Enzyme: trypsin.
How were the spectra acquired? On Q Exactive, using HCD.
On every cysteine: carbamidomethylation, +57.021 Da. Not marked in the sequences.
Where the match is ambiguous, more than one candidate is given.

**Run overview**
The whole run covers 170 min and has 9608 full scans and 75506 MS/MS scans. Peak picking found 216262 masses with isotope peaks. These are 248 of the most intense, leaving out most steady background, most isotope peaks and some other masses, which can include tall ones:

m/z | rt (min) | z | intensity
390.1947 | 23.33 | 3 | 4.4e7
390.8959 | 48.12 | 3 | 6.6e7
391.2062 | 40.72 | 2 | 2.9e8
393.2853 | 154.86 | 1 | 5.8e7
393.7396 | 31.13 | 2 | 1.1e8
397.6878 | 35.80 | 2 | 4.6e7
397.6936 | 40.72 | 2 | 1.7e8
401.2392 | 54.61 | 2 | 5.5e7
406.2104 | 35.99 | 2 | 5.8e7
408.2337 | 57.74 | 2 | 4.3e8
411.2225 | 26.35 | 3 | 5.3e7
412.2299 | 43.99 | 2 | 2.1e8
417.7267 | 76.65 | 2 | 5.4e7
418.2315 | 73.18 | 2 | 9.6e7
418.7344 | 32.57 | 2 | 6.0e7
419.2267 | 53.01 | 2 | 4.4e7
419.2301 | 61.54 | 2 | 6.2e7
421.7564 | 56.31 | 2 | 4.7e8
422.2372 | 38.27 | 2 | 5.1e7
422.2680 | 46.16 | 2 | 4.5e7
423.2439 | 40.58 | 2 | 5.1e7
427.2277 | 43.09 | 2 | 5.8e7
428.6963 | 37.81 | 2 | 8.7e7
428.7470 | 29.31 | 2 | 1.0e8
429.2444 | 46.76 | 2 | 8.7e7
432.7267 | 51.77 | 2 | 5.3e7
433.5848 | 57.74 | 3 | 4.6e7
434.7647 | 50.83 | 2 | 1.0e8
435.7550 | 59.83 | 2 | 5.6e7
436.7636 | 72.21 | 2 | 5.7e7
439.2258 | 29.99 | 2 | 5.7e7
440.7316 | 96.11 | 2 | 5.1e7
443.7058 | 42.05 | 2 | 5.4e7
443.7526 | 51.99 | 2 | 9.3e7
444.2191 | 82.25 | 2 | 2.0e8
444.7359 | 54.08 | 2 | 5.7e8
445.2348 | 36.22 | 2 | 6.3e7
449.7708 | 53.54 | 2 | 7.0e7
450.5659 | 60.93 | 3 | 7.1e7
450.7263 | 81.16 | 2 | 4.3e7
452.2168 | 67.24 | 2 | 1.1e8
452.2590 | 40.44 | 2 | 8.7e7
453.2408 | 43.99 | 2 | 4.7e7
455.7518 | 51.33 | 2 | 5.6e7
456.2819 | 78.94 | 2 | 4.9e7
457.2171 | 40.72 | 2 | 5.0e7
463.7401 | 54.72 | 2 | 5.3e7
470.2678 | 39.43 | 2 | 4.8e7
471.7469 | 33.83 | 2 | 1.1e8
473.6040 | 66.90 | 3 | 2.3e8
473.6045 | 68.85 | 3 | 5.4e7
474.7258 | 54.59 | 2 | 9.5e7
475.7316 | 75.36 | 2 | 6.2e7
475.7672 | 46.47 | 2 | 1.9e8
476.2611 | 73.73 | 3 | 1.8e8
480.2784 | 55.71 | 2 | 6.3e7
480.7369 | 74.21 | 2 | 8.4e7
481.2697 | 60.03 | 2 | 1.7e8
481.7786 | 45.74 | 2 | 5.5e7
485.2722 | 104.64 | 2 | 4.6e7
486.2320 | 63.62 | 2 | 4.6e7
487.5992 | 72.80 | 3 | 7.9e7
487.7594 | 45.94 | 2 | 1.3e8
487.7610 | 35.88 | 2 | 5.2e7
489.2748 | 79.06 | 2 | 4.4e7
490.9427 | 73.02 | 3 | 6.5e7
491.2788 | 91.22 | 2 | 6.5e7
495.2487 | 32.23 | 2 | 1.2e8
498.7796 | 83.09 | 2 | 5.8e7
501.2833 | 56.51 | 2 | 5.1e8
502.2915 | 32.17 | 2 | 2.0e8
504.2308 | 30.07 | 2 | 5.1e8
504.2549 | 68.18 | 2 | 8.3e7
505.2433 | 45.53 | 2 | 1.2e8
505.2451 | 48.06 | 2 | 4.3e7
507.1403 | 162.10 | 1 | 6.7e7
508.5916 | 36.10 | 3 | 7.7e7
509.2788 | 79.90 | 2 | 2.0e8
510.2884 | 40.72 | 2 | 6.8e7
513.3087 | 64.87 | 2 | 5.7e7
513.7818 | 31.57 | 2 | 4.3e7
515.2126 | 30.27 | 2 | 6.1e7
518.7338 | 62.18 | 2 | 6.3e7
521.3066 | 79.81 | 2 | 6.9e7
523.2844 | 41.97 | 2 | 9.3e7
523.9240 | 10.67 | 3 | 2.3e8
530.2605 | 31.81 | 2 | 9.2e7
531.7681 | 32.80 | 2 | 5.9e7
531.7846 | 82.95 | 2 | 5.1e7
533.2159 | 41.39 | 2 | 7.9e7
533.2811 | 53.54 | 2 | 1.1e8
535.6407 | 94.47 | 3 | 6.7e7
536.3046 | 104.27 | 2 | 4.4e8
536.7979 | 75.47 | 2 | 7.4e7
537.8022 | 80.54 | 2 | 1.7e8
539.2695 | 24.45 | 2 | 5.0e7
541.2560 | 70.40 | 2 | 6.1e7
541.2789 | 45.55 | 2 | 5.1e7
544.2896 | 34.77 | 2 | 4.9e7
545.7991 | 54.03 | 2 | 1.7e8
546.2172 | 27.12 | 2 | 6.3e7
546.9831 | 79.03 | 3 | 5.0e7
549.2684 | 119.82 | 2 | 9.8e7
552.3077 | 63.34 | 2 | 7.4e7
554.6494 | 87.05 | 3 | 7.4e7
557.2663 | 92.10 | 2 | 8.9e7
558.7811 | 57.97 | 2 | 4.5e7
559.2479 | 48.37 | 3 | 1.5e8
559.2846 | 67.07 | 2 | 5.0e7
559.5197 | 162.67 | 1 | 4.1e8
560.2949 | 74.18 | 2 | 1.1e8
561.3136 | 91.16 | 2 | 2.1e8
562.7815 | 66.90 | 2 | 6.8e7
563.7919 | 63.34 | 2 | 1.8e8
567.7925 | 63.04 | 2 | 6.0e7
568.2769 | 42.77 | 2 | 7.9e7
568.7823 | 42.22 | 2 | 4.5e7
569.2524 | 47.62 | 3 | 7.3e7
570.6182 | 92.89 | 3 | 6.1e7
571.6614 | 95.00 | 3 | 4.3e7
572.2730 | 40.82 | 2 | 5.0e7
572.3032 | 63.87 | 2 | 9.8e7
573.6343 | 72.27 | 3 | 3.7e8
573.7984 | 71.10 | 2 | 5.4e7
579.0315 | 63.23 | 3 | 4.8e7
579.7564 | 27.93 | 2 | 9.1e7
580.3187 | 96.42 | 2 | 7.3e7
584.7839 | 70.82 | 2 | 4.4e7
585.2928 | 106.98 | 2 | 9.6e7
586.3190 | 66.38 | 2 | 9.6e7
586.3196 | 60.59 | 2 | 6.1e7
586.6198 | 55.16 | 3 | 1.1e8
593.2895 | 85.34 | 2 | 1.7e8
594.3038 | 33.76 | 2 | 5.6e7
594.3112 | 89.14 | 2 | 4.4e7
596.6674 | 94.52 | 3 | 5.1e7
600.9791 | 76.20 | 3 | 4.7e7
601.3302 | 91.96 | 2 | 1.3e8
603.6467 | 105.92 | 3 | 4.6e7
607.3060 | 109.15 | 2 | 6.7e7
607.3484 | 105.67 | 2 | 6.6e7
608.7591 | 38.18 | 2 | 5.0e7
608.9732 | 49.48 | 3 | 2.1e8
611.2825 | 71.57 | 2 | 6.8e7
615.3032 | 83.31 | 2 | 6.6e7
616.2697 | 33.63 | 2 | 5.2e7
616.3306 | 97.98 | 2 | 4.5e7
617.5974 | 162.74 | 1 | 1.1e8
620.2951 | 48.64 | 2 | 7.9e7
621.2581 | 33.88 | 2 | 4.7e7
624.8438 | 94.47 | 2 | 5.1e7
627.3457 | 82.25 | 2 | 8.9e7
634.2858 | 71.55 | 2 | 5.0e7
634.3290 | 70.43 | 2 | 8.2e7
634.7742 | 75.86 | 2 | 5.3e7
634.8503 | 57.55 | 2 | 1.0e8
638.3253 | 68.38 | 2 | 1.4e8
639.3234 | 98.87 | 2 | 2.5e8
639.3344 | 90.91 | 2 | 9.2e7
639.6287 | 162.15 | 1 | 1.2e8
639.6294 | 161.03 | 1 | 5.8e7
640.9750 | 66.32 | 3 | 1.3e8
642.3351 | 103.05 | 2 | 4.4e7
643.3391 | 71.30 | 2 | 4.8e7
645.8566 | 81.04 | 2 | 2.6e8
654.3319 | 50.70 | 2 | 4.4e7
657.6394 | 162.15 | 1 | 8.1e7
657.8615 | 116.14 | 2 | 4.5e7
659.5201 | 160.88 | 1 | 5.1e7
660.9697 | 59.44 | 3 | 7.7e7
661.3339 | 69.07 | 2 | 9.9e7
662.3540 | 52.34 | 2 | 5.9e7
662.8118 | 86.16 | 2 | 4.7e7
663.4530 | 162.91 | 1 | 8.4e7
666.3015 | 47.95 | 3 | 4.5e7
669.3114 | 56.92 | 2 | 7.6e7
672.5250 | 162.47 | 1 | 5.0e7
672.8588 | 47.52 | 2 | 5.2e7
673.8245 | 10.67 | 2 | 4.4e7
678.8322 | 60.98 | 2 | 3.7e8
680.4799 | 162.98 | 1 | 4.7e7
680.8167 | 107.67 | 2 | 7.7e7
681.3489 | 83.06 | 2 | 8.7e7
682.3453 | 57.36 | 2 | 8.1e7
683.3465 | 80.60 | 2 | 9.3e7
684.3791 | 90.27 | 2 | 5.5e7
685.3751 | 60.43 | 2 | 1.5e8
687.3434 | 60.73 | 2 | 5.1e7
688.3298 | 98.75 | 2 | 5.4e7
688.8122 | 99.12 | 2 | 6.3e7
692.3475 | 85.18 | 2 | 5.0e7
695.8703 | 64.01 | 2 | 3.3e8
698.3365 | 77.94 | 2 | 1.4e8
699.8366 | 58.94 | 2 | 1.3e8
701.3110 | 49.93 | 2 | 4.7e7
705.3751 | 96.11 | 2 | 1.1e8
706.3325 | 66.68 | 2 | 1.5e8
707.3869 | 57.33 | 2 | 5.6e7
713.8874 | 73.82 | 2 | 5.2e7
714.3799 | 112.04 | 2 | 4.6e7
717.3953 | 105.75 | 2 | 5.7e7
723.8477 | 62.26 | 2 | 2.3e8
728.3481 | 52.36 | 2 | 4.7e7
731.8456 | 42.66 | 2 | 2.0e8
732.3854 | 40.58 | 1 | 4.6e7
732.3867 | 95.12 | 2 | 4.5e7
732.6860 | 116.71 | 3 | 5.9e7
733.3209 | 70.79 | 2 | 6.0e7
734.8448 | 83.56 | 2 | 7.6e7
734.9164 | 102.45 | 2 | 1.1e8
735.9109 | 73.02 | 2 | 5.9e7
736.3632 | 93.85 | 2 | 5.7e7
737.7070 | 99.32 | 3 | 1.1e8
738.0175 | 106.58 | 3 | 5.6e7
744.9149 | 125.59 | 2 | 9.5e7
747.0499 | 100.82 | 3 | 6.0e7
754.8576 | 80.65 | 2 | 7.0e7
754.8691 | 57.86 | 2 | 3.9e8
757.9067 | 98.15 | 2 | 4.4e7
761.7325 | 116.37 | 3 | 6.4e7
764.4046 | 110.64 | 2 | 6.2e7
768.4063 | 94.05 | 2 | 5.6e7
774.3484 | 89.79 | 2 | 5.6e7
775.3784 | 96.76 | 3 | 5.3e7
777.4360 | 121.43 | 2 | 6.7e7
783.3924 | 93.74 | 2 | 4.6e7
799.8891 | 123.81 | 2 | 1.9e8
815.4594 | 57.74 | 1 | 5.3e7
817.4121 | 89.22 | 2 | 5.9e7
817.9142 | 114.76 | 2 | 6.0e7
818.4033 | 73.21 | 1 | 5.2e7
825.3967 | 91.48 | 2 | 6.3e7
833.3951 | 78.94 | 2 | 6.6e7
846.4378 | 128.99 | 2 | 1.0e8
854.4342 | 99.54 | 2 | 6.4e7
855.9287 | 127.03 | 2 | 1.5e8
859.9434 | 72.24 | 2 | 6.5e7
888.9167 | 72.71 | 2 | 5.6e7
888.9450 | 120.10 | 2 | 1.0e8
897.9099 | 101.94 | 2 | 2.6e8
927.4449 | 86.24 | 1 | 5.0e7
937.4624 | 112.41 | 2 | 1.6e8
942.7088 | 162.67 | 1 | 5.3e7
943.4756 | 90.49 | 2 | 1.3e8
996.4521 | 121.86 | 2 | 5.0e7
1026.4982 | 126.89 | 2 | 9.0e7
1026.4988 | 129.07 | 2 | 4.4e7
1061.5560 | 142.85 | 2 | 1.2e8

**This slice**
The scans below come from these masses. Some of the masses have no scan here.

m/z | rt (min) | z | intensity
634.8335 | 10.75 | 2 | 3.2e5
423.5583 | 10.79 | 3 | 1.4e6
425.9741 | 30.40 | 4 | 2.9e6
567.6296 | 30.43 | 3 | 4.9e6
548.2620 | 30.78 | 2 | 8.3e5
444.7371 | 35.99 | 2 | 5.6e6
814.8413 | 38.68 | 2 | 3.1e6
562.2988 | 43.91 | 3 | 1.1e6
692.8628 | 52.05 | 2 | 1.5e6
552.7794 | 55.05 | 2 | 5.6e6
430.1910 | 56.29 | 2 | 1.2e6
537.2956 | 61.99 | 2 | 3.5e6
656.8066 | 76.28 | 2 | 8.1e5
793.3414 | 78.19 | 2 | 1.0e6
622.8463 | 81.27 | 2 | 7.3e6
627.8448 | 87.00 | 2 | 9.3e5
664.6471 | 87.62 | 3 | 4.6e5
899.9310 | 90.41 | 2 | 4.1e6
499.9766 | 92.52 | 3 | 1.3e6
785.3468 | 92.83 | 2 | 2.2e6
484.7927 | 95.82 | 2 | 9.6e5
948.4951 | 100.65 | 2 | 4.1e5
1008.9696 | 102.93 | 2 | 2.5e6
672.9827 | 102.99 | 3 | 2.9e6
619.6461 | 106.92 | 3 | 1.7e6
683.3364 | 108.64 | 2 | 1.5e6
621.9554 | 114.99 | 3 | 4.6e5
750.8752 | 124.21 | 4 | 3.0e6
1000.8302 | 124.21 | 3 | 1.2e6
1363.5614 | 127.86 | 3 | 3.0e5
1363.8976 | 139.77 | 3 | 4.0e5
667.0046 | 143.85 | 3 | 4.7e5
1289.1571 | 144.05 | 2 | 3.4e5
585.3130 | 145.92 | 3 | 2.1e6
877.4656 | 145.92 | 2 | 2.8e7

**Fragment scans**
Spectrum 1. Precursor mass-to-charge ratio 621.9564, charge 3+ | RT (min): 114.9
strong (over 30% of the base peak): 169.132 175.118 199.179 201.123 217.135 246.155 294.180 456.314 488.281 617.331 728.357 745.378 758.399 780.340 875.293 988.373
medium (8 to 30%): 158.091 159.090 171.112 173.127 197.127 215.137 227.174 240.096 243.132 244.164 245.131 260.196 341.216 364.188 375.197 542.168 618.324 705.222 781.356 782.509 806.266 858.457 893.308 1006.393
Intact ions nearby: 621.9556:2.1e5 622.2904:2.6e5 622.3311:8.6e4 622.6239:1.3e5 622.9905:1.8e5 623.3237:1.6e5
Candidate: DECHYTSLIQELEAR
Assignment confidence: 99%
Other candidates: n/a
Assignments: 158.091 -> y1-NH3, 173.127 -> internal-SL-CO, 175.118 -> y1, 199.179 -> internal-LI-CO, 201.123 -> internal-SL, 215.137 -> internal-EL-CO, 227.174 -> internal-LI, 243.132 -> internal-EL, 246.155 -> y2, 364.188 -> y6-H2O++, 375.197 -> y3, 488.281 -> y4, 542.168 -> b4, 617.331 -> y5, 705.222 -> b5, 728.357 -> y6-NH3, 745.378 -> y6, 806.266 -> b6, 858.457 -> y7, 875.293 -> b7-H2O, 893.308 -> b7, 988.373 -> b8-H2O, 1006.393 -> b8

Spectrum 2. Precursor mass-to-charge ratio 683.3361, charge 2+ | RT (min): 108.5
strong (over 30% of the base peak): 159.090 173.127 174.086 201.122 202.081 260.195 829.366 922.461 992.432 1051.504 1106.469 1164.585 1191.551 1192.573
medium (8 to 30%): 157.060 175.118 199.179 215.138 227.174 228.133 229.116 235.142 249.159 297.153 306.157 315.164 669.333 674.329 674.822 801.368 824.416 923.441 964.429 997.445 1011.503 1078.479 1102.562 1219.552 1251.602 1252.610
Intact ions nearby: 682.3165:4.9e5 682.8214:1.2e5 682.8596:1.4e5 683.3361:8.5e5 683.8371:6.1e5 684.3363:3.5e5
Candidate: NSIESYIYNIK plus a sodium ion in place of a proton (+21.982 Da), site not determined
Assignment confidence: 90%
Other candidates: n/a
Assignments: 173.127 -> internal-SI-CO, 174.086 -> a2, 201.122 -> internal-SI, 202.081 -> b2, 228.133 -> internal-NI, 260.195 -> y2, 297.153 -> b3-H2O, 315.164 -> b3, 674.329 -> precursor-H2O++, 674.822 -> precursor-NH3++, 801.368 -> a7, 829.366 -> b7, 964.429 -> a8, 992.432 -> b8, 1051.504 -> y8, 1078.479 -> a9, 1106.469 -> b9, 1164.585 -> y9, 1191.551 -> a10, 1219.552 -> b10

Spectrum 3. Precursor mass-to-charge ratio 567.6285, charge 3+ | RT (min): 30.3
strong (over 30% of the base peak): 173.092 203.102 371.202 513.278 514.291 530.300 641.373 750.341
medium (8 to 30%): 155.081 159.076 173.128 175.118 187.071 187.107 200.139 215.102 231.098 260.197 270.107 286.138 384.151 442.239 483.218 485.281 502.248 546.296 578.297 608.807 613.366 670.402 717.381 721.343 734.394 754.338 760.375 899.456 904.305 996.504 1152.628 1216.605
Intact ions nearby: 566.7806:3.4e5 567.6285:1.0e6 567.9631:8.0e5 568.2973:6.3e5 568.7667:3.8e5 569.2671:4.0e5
Candidate: RVDAAKPGDNVGM(ox)NIK
Assignment confidence: 90%
Other candidates: n/a
Assignments: 260.197 -> y2, 270.107 -> internal-PGD, 286.138 -> internal-VDA, 371.202 -> b3, 384.151 -> internal-PGDN, 442.239 -> b4, 483.218 -> internal-PGDNV, 485.281 -> a5, 513.278 -> b5, 546.296 -> precursor-CH4SO+++, 578.297 -> y5, 613.366 -> y6-CH4SO, 641.373 -> b6, 721.343 -> b14++, 899.456 -> y9-CH4SO, 996.504 -> y10-CH4SO

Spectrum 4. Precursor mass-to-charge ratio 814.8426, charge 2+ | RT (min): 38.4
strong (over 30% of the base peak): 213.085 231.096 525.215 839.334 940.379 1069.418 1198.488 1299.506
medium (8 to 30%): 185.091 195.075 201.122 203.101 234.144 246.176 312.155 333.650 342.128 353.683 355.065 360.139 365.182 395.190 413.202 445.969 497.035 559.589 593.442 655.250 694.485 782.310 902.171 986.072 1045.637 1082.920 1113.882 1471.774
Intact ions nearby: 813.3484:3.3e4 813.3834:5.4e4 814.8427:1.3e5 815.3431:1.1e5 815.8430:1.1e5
Candidate: ETVTAETDQECMSK
Assignment confidence: 95%
Other candidates: n/a
Assignments: 201.122 -> internal-TV, 203.101 -> a2, 213.085 -> b2-H2O, 231.096 -> b2, 234.144 -> y2, 312.155 -> b3-H2O, 365.182 -> y3, 413.202 -> b4-H2O, 525.215 -> y4, 782.310 -> y6, 1198.488 -> y10, 1299.506 -> y11

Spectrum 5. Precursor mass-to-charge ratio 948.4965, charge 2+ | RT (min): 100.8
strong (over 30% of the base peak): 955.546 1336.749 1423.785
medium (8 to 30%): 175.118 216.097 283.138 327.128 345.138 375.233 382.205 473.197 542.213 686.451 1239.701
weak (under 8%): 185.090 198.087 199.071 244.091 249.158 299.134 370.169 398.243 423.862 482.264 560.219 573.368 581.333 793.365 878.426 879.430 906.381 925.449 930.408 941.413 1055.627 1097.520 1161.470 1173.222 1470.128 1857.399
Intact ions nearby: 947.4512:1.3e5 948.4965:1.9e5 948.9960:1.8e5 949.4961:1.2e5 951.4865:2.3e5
Candidate: GASEQSPGQVPGDVIVSLR
Assignment confidence: 99%
Other candidates: n/a
Assignments: 175.118 -> y1, 185.090 -> internal-SP, 198.087 -> b3-H2O, 216.097 -> b3, 283.138 -> internal-PGQ, 327.128 -> b4-H2O, 345.138 -> b4, 370.169 -> internal-QSPG, 375.233 -> y3, 382.205 -> internal-PGQV, 473.197 -> b5, 542.213 -> b6-H2O, 686.451 -> y6, 955.546 -> y9, 1239.701 -> y12, 1336.749 -> y13, 1423.785 -> y14

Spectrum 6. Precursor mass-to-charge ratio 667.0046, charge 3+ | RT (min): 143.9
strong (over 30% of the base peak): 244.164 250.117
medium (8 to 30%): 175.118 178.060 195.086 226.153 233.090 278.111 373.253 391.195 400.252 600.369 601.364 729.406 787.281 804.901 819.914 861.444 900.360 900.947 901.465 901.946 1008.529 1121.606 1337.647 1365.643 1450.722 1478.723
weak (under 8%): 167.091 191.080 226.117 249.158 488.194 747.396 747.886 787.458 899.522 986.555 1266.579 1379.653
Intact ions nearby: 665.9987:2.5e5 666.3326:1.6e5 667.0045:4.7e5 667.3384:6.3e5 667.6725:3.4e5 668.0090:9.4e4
Candidate: unknown

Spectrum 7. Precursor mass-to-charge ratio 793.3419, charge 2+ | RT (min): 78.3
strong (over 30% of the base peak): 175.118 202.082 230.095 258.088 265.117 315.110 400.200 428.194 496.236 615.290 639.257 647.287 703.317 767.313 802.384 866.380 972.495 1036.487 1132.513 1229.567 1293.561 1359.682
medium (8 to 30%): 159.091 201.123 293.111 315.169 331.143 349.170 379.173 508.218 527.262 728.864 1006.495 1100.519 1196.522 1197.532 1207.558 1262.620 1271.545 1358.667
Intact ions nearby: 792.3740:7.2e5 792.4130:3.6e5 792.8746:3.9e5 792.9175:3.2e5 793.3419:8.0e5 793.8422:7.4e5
Candidate: YEPCGLVQMEGM(ox)R
Assignment confidence: 99%
Other candidates: n/a
Assignments: 175.118 -> y1, 265.117 -> a2, 293.111 -> b2, 315.110 -> internal-PCG, 331.143 -> internal-CGL, 379.173 -> y3, 428.194 -> internal-PCGL, 508.218 -> y4, 527.262 -> internal-PCGLV, 615.290 -> y11-CH4SO++, 639.257 -> y5, 647.287 -> y11++, 703.317 -> y6-CH4SO, 767.313 -> y6, 802.384 -> y7-CH4SO, 866.380 -> y7, 1036.487 -> y9, 1132.513 -> y10-CH4SO, 1196.522 -> y10, 1197.532 -> y10 M+1, 1229.567 -> y11-CH4SO, 1293.561 -> y11

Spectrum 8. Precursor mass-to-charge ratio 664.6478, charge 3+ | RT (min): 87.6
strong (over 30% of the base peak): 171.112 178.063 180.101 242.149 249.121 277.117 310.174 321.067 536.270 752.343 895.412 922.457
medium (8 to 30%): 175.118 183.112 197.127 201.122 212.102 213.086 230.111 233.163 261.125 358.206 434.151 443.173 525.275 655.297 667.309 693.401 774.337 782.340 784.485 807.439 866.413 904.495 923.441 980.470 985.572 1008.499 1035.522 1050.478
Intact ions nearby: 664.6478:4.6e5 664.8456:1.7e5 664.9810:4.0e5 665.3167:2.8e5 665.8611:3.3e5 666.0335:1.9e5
Candidate: LM(ox)DIDSEHLGIPDTEYK
Assignment confidence: 90%
Other candidates: n/a
Assignments: 197.127 -> b2-CH4SO, 261.125 -> b2, 310.174 -> y2, 443.173 -> internal-PDTE, 655.297 -> y5, 752.343 -> y6, 866.413 -> y15++, 922.457 -> y8, 1035.522 -> y9

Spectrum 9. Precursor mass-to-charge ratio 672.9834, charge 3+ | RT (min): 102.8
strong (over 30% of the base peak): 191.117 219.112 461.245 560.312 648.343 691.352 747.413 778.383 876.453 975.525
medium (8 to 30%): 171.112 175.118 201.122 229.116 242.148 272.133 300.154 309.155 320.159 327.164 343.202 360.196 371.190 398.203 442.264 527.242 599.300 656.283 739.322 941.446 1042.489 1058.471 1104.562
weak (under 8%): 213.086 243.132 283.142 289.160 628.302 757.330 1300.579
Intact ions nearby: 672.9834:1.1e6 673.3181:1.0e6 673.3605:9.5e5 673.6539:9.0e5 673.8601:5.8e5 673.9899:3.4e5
Candidate: AFTPTQAEETYSMVTANR
Assignment confidence: 99%
Other candidates: n/a
Assignments: 175.118 -> y1, 191.117 -> a2, 201.122 -> internal-VT, 219.112 -> b2, 272.133 -> y2-NH3, 289.160 -> y2, 300.154 -> internal-TPT, 309.155 -> internal-PTQ-H2O, 320.159 -> b3, 327.164 -> internal-PTQ, 360.196 -> y3, 398.203 -> internal-PTQA, 461.245 -> y4, 527.242 -> internal-PTQAE, 560.312 -> y5, 628.302 -> b6-H2O, 656.283 -> internal-PTQAEE, 691.352 -> y6, 778.383 -> y7, 941.446 -> y8, 1042.489 -> y9, 1058.471 -> b10-H2O, 1300.579 -> y11

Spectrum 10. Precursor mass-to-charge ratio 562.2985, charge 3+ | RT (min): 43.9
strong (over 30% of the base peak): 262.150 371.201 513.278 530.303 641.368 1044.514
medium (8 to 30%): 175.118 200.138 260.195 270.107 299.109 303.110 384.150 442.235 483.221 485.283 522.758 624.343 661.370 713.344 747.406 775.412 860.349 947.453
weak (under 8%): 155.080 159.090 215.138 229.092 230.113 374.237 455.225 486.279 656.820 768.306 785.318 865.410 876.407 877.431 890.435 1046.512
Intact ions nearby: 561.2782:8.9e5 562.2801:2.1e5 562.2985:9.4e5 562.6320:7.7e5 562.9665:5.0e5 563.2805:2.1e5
Compared with scan 3, the neutral mass is about 15.99 Da lighter. Shared peaks include that scan's b3, b4, b5, b6 and y2. Moved by the same mass, divided by the ion's charge: scan 3's b14++ to 713.344.
Candidate: RVDAAKPGDNVGMNIK
Assignment confidence: 99%
Other candidates: n/a
Assignments: 155.080 -> internal-PG, 200.138 -> internal-AK, 260.195 -> y2, 270.107 -> internal-PGD, 303.110 -> internal-GMN, 371.201 -> b3, 374.237 -> y3, 384.150 -> internal-PGDN, 442.235 -> b4, 483.221 -> internal-PGDNV, 485.283 -> a5, 513.278 -> b5, 522.758 -> y10++, 624.343 -> b6-NH3, 641.368 -> b6, 661.370 -> y6, 713.344 -> b14++, 775.412 -> y7, 890.435 -> y8, 947.453 -> y9, 1044.514 -> y10

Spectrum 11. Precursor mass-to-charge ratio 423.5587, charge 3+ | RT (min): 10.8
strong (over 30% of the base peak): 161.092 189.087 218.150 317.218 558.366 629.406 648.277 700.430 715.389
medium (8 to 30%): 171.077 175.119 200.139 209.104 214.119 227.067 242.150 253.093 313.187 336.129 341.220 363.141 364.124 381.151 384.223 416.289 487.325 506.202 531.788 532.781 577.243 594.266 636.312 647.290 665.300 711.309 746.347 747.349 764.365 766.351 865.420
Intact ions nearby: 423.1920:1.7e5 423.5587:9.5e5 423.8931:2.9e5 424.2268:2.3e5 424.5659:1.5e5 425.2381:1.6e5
Candidate: STQDHAAAAVVAK
Assignment confidence: 99%
Other candidates: n/a
Assignments: 161.092 -> a2, 171.077 -> b2-H2O, 189.087 -> b2, 200.139 -> y2-H2O, 209.104 -> internal-HA, 214.119 -> internal-AAA, 218.150 -> y2, 242.150 -> internal-AAV, 253.093 -> internal-DH, 313.187 -> internal-AAAV, 317.218 -> y3, 341.220 -> internal-AAVV, 381.151 -> internal-QDH, 416.289 -> y4, 487.325 -> y5, 531.788 -> y11-H2O++, 558.366 -> y6, 629.406 -> y7, 700.430 -> y8, 711.309 -> b7

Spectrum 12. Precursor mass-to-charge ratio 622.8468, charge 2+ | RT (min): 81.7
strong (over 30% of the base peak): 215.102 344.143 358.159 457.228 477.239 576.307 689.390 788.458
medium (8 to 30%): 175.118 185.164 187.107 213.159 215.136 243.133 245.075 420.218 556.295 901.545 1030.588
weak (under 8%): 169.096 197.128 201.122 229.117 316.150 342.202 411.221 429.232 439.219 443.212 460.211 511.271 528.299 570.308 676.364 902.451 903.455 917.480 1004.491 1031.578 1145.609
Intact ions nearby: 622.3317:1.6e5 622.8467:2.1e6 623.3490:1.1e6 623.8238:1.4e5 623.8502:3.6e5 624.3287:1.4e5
Candidate: IDEVVLVGGSTR
Assignment confidence: 99%
Other candidates: n/a
Assignments: 175.118 -> y1, 185.164 -> internal-VL-CO, 201.122 -> a2, 213.159 -> internal-VL, 229.117 -> b2, 245.075 -> internal-DE, 344.143 -> internal-DEV, 358.159 -> b3, 420.218 -> y4, 429.232 -> a4, 439.219 -> b4-H2O, 443.212 -> internal-DEVV, 457.228 -> b4, 460.211 -> y5-NH3, 477.239 -> y5, 528.299 -> a5, 556.295 -> b5, 576.307 -> y6, 689.390 -> y7, 788.458 -> y8

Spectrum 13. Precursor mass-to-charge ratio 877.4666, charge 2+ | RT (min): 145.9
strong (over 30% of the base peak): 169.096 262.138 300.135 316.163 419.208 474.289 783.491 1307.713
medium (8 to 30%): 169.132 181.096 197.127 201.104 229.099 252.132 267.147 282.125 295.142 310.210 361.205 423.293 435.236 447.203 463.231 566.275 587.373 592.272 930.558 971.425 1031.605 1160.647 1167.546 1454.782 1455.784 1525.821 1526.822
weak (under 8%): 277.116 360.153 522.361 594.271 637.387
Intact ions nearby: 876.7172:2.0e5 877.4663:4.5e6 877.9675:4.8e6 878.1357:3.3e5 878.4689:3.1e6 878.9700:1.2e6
Candidate: MPAFFETFPVILVDK
Assignment confidence: 99%
Other candidates: n/a
Assignments: 169.096 -> internal-PA, 169.132 -> internal-PV-CO, 197.127 -> internal-PV, 201.104 -> a2, 229.099 -> b2, 262.138 -> y2, 267.147 -> internal-FF-CO, 277.116 -> internal-FE, 282.125 -> b3-H2O, 295.142 -> internal-FF, 300.135 -> b3, 310.210 -> internal-PVI, 316.163 -> internal-PAF, 361.205 -> y3, 419.208 -> a4, 423.293 -> internal-PVIL, 447.203 -> b4, 463.231 -> internal-PAFF, 474.289 -> y4, 522.361 -> internal-PVILV, 566.275 -> a5, 587.373 -> y5, 592.272 -> internal-PAFFE, 594.271 -> b5, 637.387 -> internal-PVILVD, 783.491 -> y7, 930.558 -> y8, 971.425 -> b8, 1031.605 -> y9, 1160.647 -> y10, 1167.546 -> b10, 1307.713 -> y11, 1454.782 -> y12, 1455.784 -> y12 M+1, 1525.821 -> y13, 1526.822 -> y13 M+1

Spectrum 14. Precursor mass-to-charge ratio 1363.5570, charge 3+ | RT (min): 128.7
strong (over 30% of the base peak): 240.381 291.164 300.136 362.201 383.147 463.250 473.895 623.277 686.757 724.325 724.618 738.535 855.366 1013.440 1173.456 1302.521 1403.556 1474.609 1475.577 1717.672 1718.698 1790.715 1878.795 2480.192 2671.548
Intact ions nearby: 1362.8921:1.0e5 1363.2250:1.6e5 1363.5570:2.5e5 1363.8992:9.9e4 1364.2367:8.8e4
Candidate: VFGCDGTCNSGKTFDACQVCDGDGSTCLGCDGKPNSGK
Assignment confidence: 60%
Other candidates: n/a
Assignments: 291.164 -> y3, 855.366 -> y17++, 1403.556 -> y26++, 1717.672 -> b16, 1718.698 -> y32-NH3++

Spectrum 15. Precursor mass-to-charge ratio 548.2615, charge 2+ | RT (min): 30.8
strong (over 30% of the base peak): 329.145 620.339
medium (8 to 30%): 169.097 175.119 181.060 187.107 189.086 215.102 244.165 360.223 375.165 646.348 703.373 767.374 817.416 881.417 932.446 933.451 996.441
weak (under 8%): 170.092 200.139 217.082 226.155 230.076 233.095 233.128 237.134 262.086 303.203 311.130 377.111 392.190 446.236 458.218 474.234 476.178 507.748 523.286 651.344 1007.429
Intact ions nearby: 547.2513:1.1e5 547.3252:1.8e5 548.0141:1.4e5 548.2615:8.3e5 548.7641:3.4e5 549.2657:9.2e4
Candidate: VDNM(ox)PYGGVK
Assignment confidence: 99%
Other candidates: n/a
Assignments: 187.107 -> a2, 215.102 -> b2, 230.076 -> internal-DN, 262.086 -> internal-NM(ox), 303.203 -> y3, 329.145 -> b3, 360.223 -> y4, 375.165 -> internal-PYGG, 377.111 -> internal-DNM(ox), 474.234 -> internal-PYGGV, 476.178 -> b4, 523.286 -> y5, 620.339 -> y6, 703.373 -> y7-CH4SO, 767.374 -> y7, 817.416 -> y8-CH4SO, 881.417 -> y8, 932.446 -> y9-CH4SO, 996.441 -> y9

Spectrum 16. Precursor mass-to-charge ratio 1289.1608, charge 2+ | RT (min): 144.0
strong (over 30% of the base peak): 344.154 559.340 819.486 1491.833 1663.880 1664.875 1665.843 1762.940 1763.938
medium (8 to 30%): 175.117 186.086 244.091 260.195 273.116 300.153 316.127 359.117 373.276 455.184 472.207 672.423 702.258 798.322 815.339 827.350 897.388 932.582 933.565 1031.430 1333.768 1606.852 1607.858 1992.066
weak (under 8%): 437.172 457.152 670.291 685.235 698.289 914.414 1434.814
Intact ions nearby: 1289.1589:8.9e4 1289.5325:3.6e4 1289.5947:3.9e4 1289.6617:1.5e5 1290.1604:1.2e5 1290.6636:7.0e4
Candidate: not identified

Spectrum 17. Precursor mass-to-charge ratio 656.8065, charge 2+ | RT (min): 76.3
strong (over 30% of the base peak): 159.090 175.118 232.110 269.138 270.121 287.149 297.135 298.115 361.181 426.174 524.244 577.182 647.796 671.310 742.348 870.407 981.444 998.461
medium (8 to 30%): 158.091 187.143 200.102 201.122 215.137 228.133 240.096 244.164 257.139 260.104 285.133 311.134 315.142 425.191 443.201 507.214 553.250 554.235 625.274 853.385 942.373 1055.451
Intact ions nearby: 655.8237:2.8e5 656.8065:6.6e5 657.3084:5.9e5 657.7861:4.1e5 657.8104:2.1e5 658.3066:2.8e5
Candidate: QWQQAFYGER
Assignment confidence: 99%
Other candidates: n/a
Assignments: 158.091 -> y1-NH3, 159.090 -> imm(W), 175.118 -> y1, 200.102 -> internal-QA, 287.149 -> a2, 297.135 -> b2-H2O, 298.115 -> b2-NH3, 311.134 -> internal-FY, 315.142 -> b2, 361.181 -> y3, 425.191 -> b3-H2O, 426.174 -> b3-NH3, 443.201 -> b3, 507.214 -> y4-NH3, 524.244 -> y4, 553.250 -> b4-H2O, 554.235 -> b4-NH3, 625.274 -> b5-NH3, 647.796 -> precursor-H2O++, 671.310 -> y5, 742.348 -> y6, 853.385 -> y7-NH3, 870.407 -> y7, 981.444 -> y8-NH3, 998.461 -> y8

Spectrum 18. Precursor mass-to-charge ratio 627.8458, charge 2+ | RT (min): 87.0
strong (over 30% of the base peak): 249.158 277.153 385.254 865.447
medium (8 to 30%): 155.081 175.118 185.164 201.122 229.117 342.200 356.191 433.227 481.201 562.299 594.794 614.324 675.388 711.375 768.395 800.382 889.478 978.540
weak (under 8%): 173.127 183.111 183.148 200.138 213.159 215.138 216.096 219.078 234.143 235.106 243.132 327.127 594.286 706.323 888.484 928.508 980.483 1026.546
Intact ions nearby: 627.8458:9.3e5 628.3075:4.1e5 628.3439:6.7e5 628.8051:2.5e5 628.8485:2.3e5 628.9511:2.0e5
Candidate: YILPGPGGDPIR
Assignment confidence: 99%
Other candidates: n/a
Assignments: 155.081 -> internal-PG, 175.118 -> y1, 249.158 -> a2, 277.153 -> b2, 327.127 -> internal-PGGD, 356.191 -> y7++, 385.254 -> y3, 433.227 -> y9++, 481.201 -> internal-PGPGGD, 614.324 -> y6, 711.375 -> y7, 768.395 -> y8, 865.447 -> y9

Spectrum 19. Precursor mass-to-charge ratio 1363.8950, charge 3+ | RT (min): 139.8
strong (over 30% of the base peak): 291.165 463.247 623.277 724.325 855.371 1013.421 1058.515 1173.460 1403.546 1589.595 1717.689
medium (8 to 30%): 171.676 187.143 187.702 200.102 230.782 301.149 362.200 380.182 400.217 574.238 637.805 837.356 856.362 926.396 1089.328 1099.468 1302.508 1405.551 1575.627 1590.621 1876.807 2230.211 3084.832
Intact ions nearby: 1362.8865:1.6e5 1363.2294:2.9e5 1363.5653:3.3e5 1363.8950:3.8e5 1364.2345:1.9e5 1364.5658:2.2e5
Candidate: VFGCDGTCNSGKTFDACQVCDGDGSTCLGCDGKPNSGK with an M+1 precursor
Assignment confidence: 55%
Other candidates: n/a
Assignments: 291.165 -> y3, 301.149 -> internal-DGK, 855.371 -> y17++, 1403.546 -> y26++, 1717.689 -> b16

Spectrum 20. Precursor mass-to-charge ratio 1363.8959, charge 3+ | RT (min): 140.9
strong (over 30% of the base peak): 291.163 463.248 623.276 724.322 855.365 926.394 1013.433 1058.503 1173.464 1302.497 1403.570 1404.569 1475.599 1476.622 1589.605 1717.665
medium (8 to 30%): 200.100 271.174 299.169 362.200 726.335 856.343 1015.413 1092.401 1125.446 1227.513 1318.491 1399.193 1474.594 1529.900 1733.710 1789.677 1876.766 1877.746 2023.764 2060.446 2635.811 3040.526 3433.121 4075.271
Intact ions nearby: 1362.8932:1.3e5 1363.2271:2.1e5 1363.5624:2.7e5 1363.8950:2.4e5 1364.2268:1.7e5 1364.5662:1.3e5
Candidate: VFGCDGTCNSGKTFDACQVCDGDGSTCLGCDGKPNSGK with an M+1 precursor
Assignment confidence: 55%
Other candidates: n/a
Assignments: 291.163 -> y3, 855.365 -> y17++, 1403.570 -> y26++, 1717.665 -> b16, 1877.746 -> b17

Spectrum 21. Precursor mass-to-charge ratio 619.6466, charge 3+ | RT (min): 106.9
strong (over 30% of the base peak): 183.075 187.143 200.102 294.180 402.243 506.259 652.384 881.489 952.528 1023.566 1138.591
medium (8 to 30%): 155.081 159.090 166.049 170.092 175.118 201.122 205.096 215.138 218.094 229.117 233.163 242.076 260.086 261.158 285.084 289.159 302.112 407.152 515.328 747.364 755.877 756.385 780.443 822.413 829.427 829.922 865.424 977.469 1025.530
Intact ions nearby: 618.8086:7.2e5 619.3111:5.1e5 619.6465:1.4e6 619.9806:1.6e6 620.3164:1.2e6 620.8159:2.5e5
Candidate: AQFGSDLDAATQHLLNR
Assignment confidence: 99%
Other candidates: n/a
Assignments: 175.118 -> y1, 183.075 -> b2-NH3, 200.102 -> b2, 201.122 -> internal-DL-CO, 205.096 -> internal-FG, 229.117 -> internal-DL, 242.076 -> internal-GSD-H2O, 260.086 -> internal-GSD, 289.159 -> y2, 402.243 -> y3, 407.152 -> internal-FGSD, 515.328 -> y4, 652.384 -> y5, 747.364 -> y14-NH3++, 755.877 -> y14++, 756.385 -> y14++ M+1, 780.443 -> y6, 881.489 -> y7, 952.528 -> y8, 1023.566 -> y9, 1138.591 -> y10

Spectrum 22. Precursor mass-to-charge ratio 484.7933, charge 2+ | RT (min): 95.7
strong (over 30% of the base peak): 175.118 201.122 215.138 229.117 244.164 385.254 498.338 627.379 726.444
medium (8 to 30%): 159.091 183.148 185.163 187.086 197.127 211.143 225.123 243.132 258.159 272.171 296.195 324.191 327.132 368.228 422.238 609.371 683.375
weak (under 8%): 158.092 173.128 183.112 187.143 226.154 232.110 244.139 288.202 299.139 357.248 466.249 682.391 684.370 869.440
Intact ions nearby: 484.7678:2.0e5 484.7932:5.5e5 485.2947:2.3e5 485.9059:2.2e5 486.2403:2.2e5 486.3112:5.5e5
Candidate: ELVELPLR
Assignment confidence: 98%
Other candidates: n/a
Assignments: 158.092 -> y1-NH3, 175.118 -> y1, 183.148 -> internal-LP-CO, 201.122 -> internal-VE-CO, 211.143 -> internal-LP, 215.138 -> a2, 225.123 -> b2-H2O, 229.117 -> internal-VE, 243.132 -> b2, 288.202 -> y2, 324.191 -> b3-H2O, 368.228 -> y3-NH3, 385.254 -> y3, 498.338 -> y4, 609.371 -> y5-H2O, 627.379 -> y5, 726.444 -> y6

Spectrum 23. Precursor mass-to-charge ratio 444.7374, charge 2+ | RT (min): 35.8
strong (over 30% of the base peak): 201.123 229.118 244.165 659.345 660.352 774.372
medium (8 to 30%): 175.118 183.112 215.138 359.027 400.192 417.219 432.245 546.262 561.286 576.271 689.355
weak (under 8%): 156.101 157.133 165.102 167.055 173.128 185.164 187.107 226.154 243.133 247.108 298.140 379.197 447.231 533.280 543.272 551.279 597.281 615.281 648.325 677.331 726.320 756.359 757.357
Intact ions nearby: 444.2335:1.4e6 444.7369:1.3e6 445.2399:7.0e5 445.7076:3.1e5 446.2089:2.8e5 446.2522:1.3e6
Candidate: IDLENQR with an M+1 precursor
Assignment confidence: 45%
Other candidates: LDIENQR with an M+1 precursor (confidence 45%)
Assignments (first sequence): 175.118 -> y1, 201.123 -> a2, 215.138 -> internal-LE-CO, 229.118 -> b2, 243.133 -> internal-LE, 400.192 -> y3-NH3, 417.219 -> y3, 546.262 -> y4, 659.345 -> y5, 660.352 -> y5 M+1, 756.359 -> y6-H2O, 757.357 -> y6-H2O M+1, 774.372 -> y6

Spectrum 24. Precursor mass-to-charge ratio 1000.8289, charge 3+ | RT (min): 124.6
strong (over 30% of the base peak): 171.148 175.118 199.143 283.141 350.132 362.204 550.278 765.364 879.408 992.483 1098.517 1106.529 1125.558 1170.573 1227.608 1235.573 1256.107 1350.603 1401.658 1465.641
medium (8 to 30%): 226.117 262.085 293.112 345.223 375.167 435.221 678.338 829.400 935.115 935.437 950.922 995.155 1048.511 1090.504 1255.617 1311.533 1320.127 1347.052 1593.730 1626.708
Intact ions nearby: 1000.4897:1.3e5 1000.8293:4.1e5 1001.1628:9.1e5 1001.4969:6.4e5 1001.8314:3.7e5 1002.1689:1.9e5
Candidate: VVYEGLKGGLDFLKDDENINSQPFM(ox)R
Assignment confidence: 90%
Other candidates: n/a
Assignments: 171.148 -> a2, 175.118 -> y1, 199.143 -> b2, 350.132 -> internal-YEG, 362.204 -> b3, 935.437 -> y15++, 995.155 -> precursor-NH3+++, 1106.529 -> y19++, 1170.573 -> y20++, 1255.617 -> y22++, 1320.127 -> y23++, 1401.658 -> y24++

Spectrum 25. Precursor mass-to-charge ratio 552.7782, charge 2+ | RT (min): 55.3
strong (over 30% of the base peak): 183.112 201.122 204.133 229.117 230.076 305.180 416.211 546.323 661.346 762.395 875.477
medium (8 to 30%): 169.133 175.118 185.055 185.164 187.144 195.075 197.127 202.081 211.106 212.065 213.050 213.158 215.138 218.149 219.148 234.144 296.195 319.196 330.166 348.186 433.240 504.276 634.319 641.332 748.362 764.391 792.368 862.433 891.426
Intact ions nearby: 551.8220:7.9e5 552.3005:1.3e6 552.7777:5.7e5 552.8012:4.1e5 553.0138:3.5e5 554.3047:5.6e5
Candidate: none found

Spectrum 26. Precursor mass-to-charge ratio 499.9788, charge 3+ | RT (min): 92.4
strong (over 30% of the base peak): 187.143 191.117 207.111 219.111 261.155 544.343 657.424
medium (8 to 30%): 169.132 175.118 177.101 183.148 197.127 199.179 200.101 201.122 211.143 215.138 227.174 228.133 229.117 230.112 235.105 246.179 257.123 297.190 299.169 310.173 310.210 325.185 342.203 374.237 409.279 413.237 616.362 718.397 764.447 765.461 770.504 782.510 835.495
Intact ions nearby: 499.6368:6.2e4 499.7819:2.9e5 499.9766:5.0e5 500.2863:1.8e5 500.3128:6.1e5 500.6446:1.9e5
Candidate: AFAQGLKPIVVINK
Assignment confidence: 45%
Other candidates: AFAQGLKPIVVLNK (confidence 45%)
Assignments (first sequence): 191.117 -> a2, 219.111 -> b2, 257.123 -> internal-AQG, 261.155 -> y2, 299.169 -> internal-QGL, 310.210 -> internal-PIV, 374.237 -> y3, 409.279 -> internal-PIVV, 782.510 -> y7

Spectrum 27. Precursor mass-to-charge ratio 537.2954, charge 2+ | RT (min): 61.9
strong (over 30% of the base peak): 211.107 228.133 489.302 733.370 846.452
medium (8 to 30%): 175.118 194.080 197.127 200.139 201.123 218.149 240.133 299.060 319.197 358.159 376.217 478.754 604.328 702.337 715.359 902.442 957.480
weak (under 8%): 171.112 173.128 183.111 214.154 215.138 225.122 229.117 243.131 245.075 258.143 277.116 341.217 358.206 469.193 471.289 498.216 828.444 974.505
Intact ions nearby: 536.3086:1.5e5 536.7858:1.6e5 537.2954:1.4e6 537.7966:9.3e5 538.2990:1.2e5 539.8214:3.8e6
Candidate: VQLEDLGTAK
Assignment confidence: 99%
Other candidates: n/a
Assignments: 171.112 -> internal-LG, 200.139 -> a2, 201.123 -> y2-NH3, 211.107 -> b2-NH3, 215.138 -> internal-LE-CO, 218.149 -> y2, 225.122 -> internal-LE-H2O, 228.133 -> b2, 229.117 -> internal-DL, 243.131 -> internal-LE, 245.075 -> internal-ED, 319.197 -> y3, 341.217 -> b3, 358.159 -> internal-LED, 358.206 -> y4-H2O, 376.217 -> y4, 471.289 -> y5-H2O, 478.754 -> y9-H2O++, 489.302 -> y5, 604.328 -> y6, 715.359 -> y7-H2O, 733.370 -> y7, 828.444 -> y8-H2O, 846.452 -> y8, 957.480 -> y9-NH3, 974.505 -> y9

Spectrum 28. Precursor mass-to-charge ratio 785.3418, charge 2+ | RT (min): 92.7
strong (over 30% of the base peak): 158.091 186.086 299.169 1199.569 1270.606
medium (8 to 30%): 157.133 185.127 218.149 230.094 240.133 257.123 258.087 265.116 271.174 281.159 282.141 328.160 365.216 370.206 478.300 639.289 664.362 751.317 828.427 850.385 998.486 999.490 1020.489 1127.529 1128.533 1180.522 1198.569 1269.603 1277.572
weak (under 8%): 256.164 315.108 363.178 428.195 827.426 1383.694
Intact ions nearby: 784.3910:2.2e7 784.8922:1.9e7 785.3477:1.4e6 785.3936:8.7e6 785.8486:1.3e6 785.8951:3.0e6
Relative to scan 7, the neutral mass is about 16.00 Da lighter. Moved by the same mass: scan 7's y3 to 363.178, y6 to 751.317, y7 to 850.385, y9 to 1020.489, y10 to 1180.522.
Candidate: YEPCGLVQMEGMR
Assignment confidence: 90%
Other candidates: n/a
Assignments: 158.091 -> y1-NH3, 265.116 -> a2, 363.178 -> y3, 639.289 -> y11++, 751.317 -> y6, 850.385 -> y7, 1020.489 -> y9, 1180.522 -> y10, 1277.572 -> y11

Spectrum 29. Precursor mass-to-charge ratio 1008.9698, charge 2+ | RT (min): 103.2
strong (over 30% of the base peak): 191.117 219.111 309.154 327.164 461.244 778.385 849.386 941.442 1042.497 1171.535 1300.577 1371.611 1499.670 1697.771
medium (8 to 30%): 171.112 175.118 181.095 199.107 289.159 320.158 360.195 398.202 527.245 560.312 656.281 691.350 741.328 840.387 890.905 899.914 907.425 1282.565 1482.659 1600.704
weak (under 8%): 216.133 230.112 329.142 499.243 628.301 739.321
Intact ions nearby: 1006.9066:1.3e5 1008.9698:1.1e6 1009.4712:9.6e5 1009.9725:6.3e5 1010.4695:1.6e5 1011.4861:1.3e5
The same neutral mass as scan 9, in a different charge state and at about the same time. The peaks in common include that scan's y3, y4, y5, y6, y7, y8, y9 and y11.
Candidate: AFTPTQAEETYSMVTANR
Assignment confidence: 99%
Other candidates: n/a
Assignments: 171.112 -> internal-TP-CO, 175.118 -> y1, 181.095 -> internal-TP-H2O, 191.117 -> a2, 199.107 -> internal-TP, 219.111 -> b2, 230.112 -> internal-TQ, 289.159 -> y2, 309.154 -> internal-PTQ-H2O, 320.158 -> b3, 327.164 -> internal-PTQ, 329.142 -> internal-QAE, 360.195 -> y3, 398.202 -> internal-PTQA, 461.244 -> y4, 527.245 -> internal-PTQAE, 560.312 -> y5, 628.301 -> b6-H2O, 656.281 -> internal-PTQAEE, 691.350 -> y6, 741.328 -> y13-H2O++, 778.385 -> y7, 840.387 -> y15-H2O++, 849.386 -> y15++, 890.905 -> y16-H2O++, 899.914 -> y16++, 941.442 -> y8, 1042.497 -> y9, 1171.535 -> y10, 1282.565 -> y11-H2O, 1300.577 -> y11, 1371.611 -> y12, 1482.659 -> y13-NH3, 1499.670 -> y13, 1600.704 -> y14, 1697.771 -> y15

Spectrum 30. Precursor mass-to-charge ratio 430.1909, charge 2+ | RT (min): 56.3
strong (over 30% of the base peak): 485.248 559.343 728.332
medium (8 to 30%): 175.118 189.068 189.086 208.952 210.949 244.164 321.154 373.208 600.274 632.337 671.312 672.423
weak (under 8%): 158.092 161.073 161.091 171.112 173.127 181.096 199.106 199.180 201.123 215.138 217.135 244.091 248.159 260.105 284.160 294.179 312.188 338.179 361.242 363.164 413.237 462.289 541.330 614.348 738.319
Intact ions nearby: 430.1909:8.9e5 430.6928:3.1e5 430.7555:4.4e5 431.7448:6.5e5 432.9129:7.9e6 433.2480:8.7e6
Candidate: MGADFYR
Assignment confidence: 95%
Other candidates: n/a
Assignments: 158.092 -> y1-NH3, 161.073 -> a2, 175.118 -> y1, 189.068 -> b2, 244.091 -> internal-GAD, 260.105 -> b3, 321.154 -> y2-NH3, 338.179 -> y2, 485.248 -> y3, 600.274 -> y4, 671.312 -> y5, 728.332 -> y6

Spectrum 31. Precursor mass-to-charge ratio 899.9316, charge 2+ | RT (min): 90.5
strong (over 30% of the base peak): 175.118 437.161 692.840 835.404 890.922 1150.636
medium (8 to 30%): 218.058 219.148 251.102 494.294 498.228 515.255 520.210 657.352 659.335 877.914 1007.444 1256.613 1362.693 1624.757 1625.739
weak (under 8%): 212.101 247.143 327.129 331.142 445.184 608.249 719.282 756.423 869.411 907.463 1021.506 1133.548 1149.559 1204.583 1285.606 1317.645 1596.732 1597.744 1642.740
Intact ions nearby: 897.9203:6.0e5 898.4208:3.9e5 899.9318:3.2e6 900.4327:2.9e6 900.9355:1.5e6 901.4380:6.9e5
Candidate: no peptide assigned

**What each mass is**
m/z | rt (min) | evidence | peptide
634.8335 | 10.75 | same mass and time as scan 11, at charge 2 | STQDHAAAAVVAK
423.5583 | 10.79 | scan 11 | STQDHAAAAVVAK
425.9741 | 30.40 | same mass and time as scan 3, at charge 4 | RVDAAKPGDNVGM(ox)NIK
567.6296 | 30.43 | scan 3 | RVDAAKPGDNVGM(ox)NIK
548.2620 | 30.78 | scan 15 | VDNM(ox)PYGGVK
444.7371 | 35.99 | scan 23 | IDLENQR with an M+1 precursor (I or L uncertain)
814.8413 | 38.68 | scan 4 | ETVTAETDQECMSK
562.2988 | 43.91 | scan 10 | RVDAAKPGDNVGMNIK
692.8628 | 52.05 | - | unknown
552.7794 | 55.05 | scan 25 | unknown
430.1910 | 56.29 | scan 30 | MGADFYR
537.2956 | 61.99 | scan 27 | VQLEDLGTAK
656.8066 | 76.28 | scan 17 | QWQQAFYGER
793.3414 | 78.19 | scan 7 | YEPCGLVQMEGM(ox)R
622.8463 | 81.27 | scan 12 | IDEVVLVGGSTR
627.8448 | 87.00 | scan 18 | YILPGPGGDPIR
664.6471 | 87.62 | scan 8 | LM(ox)DIDSEHLGIPDTEYK
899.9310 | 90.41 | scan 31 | unknown
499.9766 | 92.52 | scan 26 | AFAQGLKPIVVINK (I or L uncertain)
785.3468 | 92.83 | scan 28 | YEPCGLVQMEGMR
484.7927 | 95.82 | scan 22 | ELVELPLR
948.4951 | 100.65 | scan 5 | GASEQSPGQVPGDVIVSLR
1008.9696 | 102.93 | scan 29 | AFTPTQAEETYSMVTANR
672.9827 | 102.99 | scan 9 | AFTPTQAEETYSMVTANR
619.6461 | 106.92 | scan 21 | AQFGSDLDAATQHLLNR
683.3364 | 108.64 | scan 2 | NSIESYIYNIK with a sodium ion in place of a proton (+21.982 Da) (unlocalised)
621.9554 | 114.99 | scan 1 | DECHYTSLIQELEAR
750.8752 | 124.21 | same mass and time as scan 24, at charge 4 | VVYEGLKGGLDFLKDDENINSQPFM(ox)R
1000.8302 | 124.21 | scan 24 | VVYEGLKGGLDFLKDDENINSQPFM(ox)R
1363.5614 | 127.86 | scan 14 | VFGCDGTCNSGKTFDACQVCDGDGSTCLGCDGKPNSGK (uncertain)
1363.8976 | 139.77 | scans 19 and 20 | VFGCDGTCNSGKTFDACQVCDGDGSTCLGCDGKPNSGK with an M+1 precursor (uncertain)
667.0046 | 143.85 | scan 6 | unknown
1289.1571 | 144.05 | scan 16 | unknown
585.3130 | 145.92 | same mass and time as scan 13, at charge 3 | MPAFFETFPVILVDK
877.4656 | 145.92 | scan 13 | MPAFFETFPVILVDK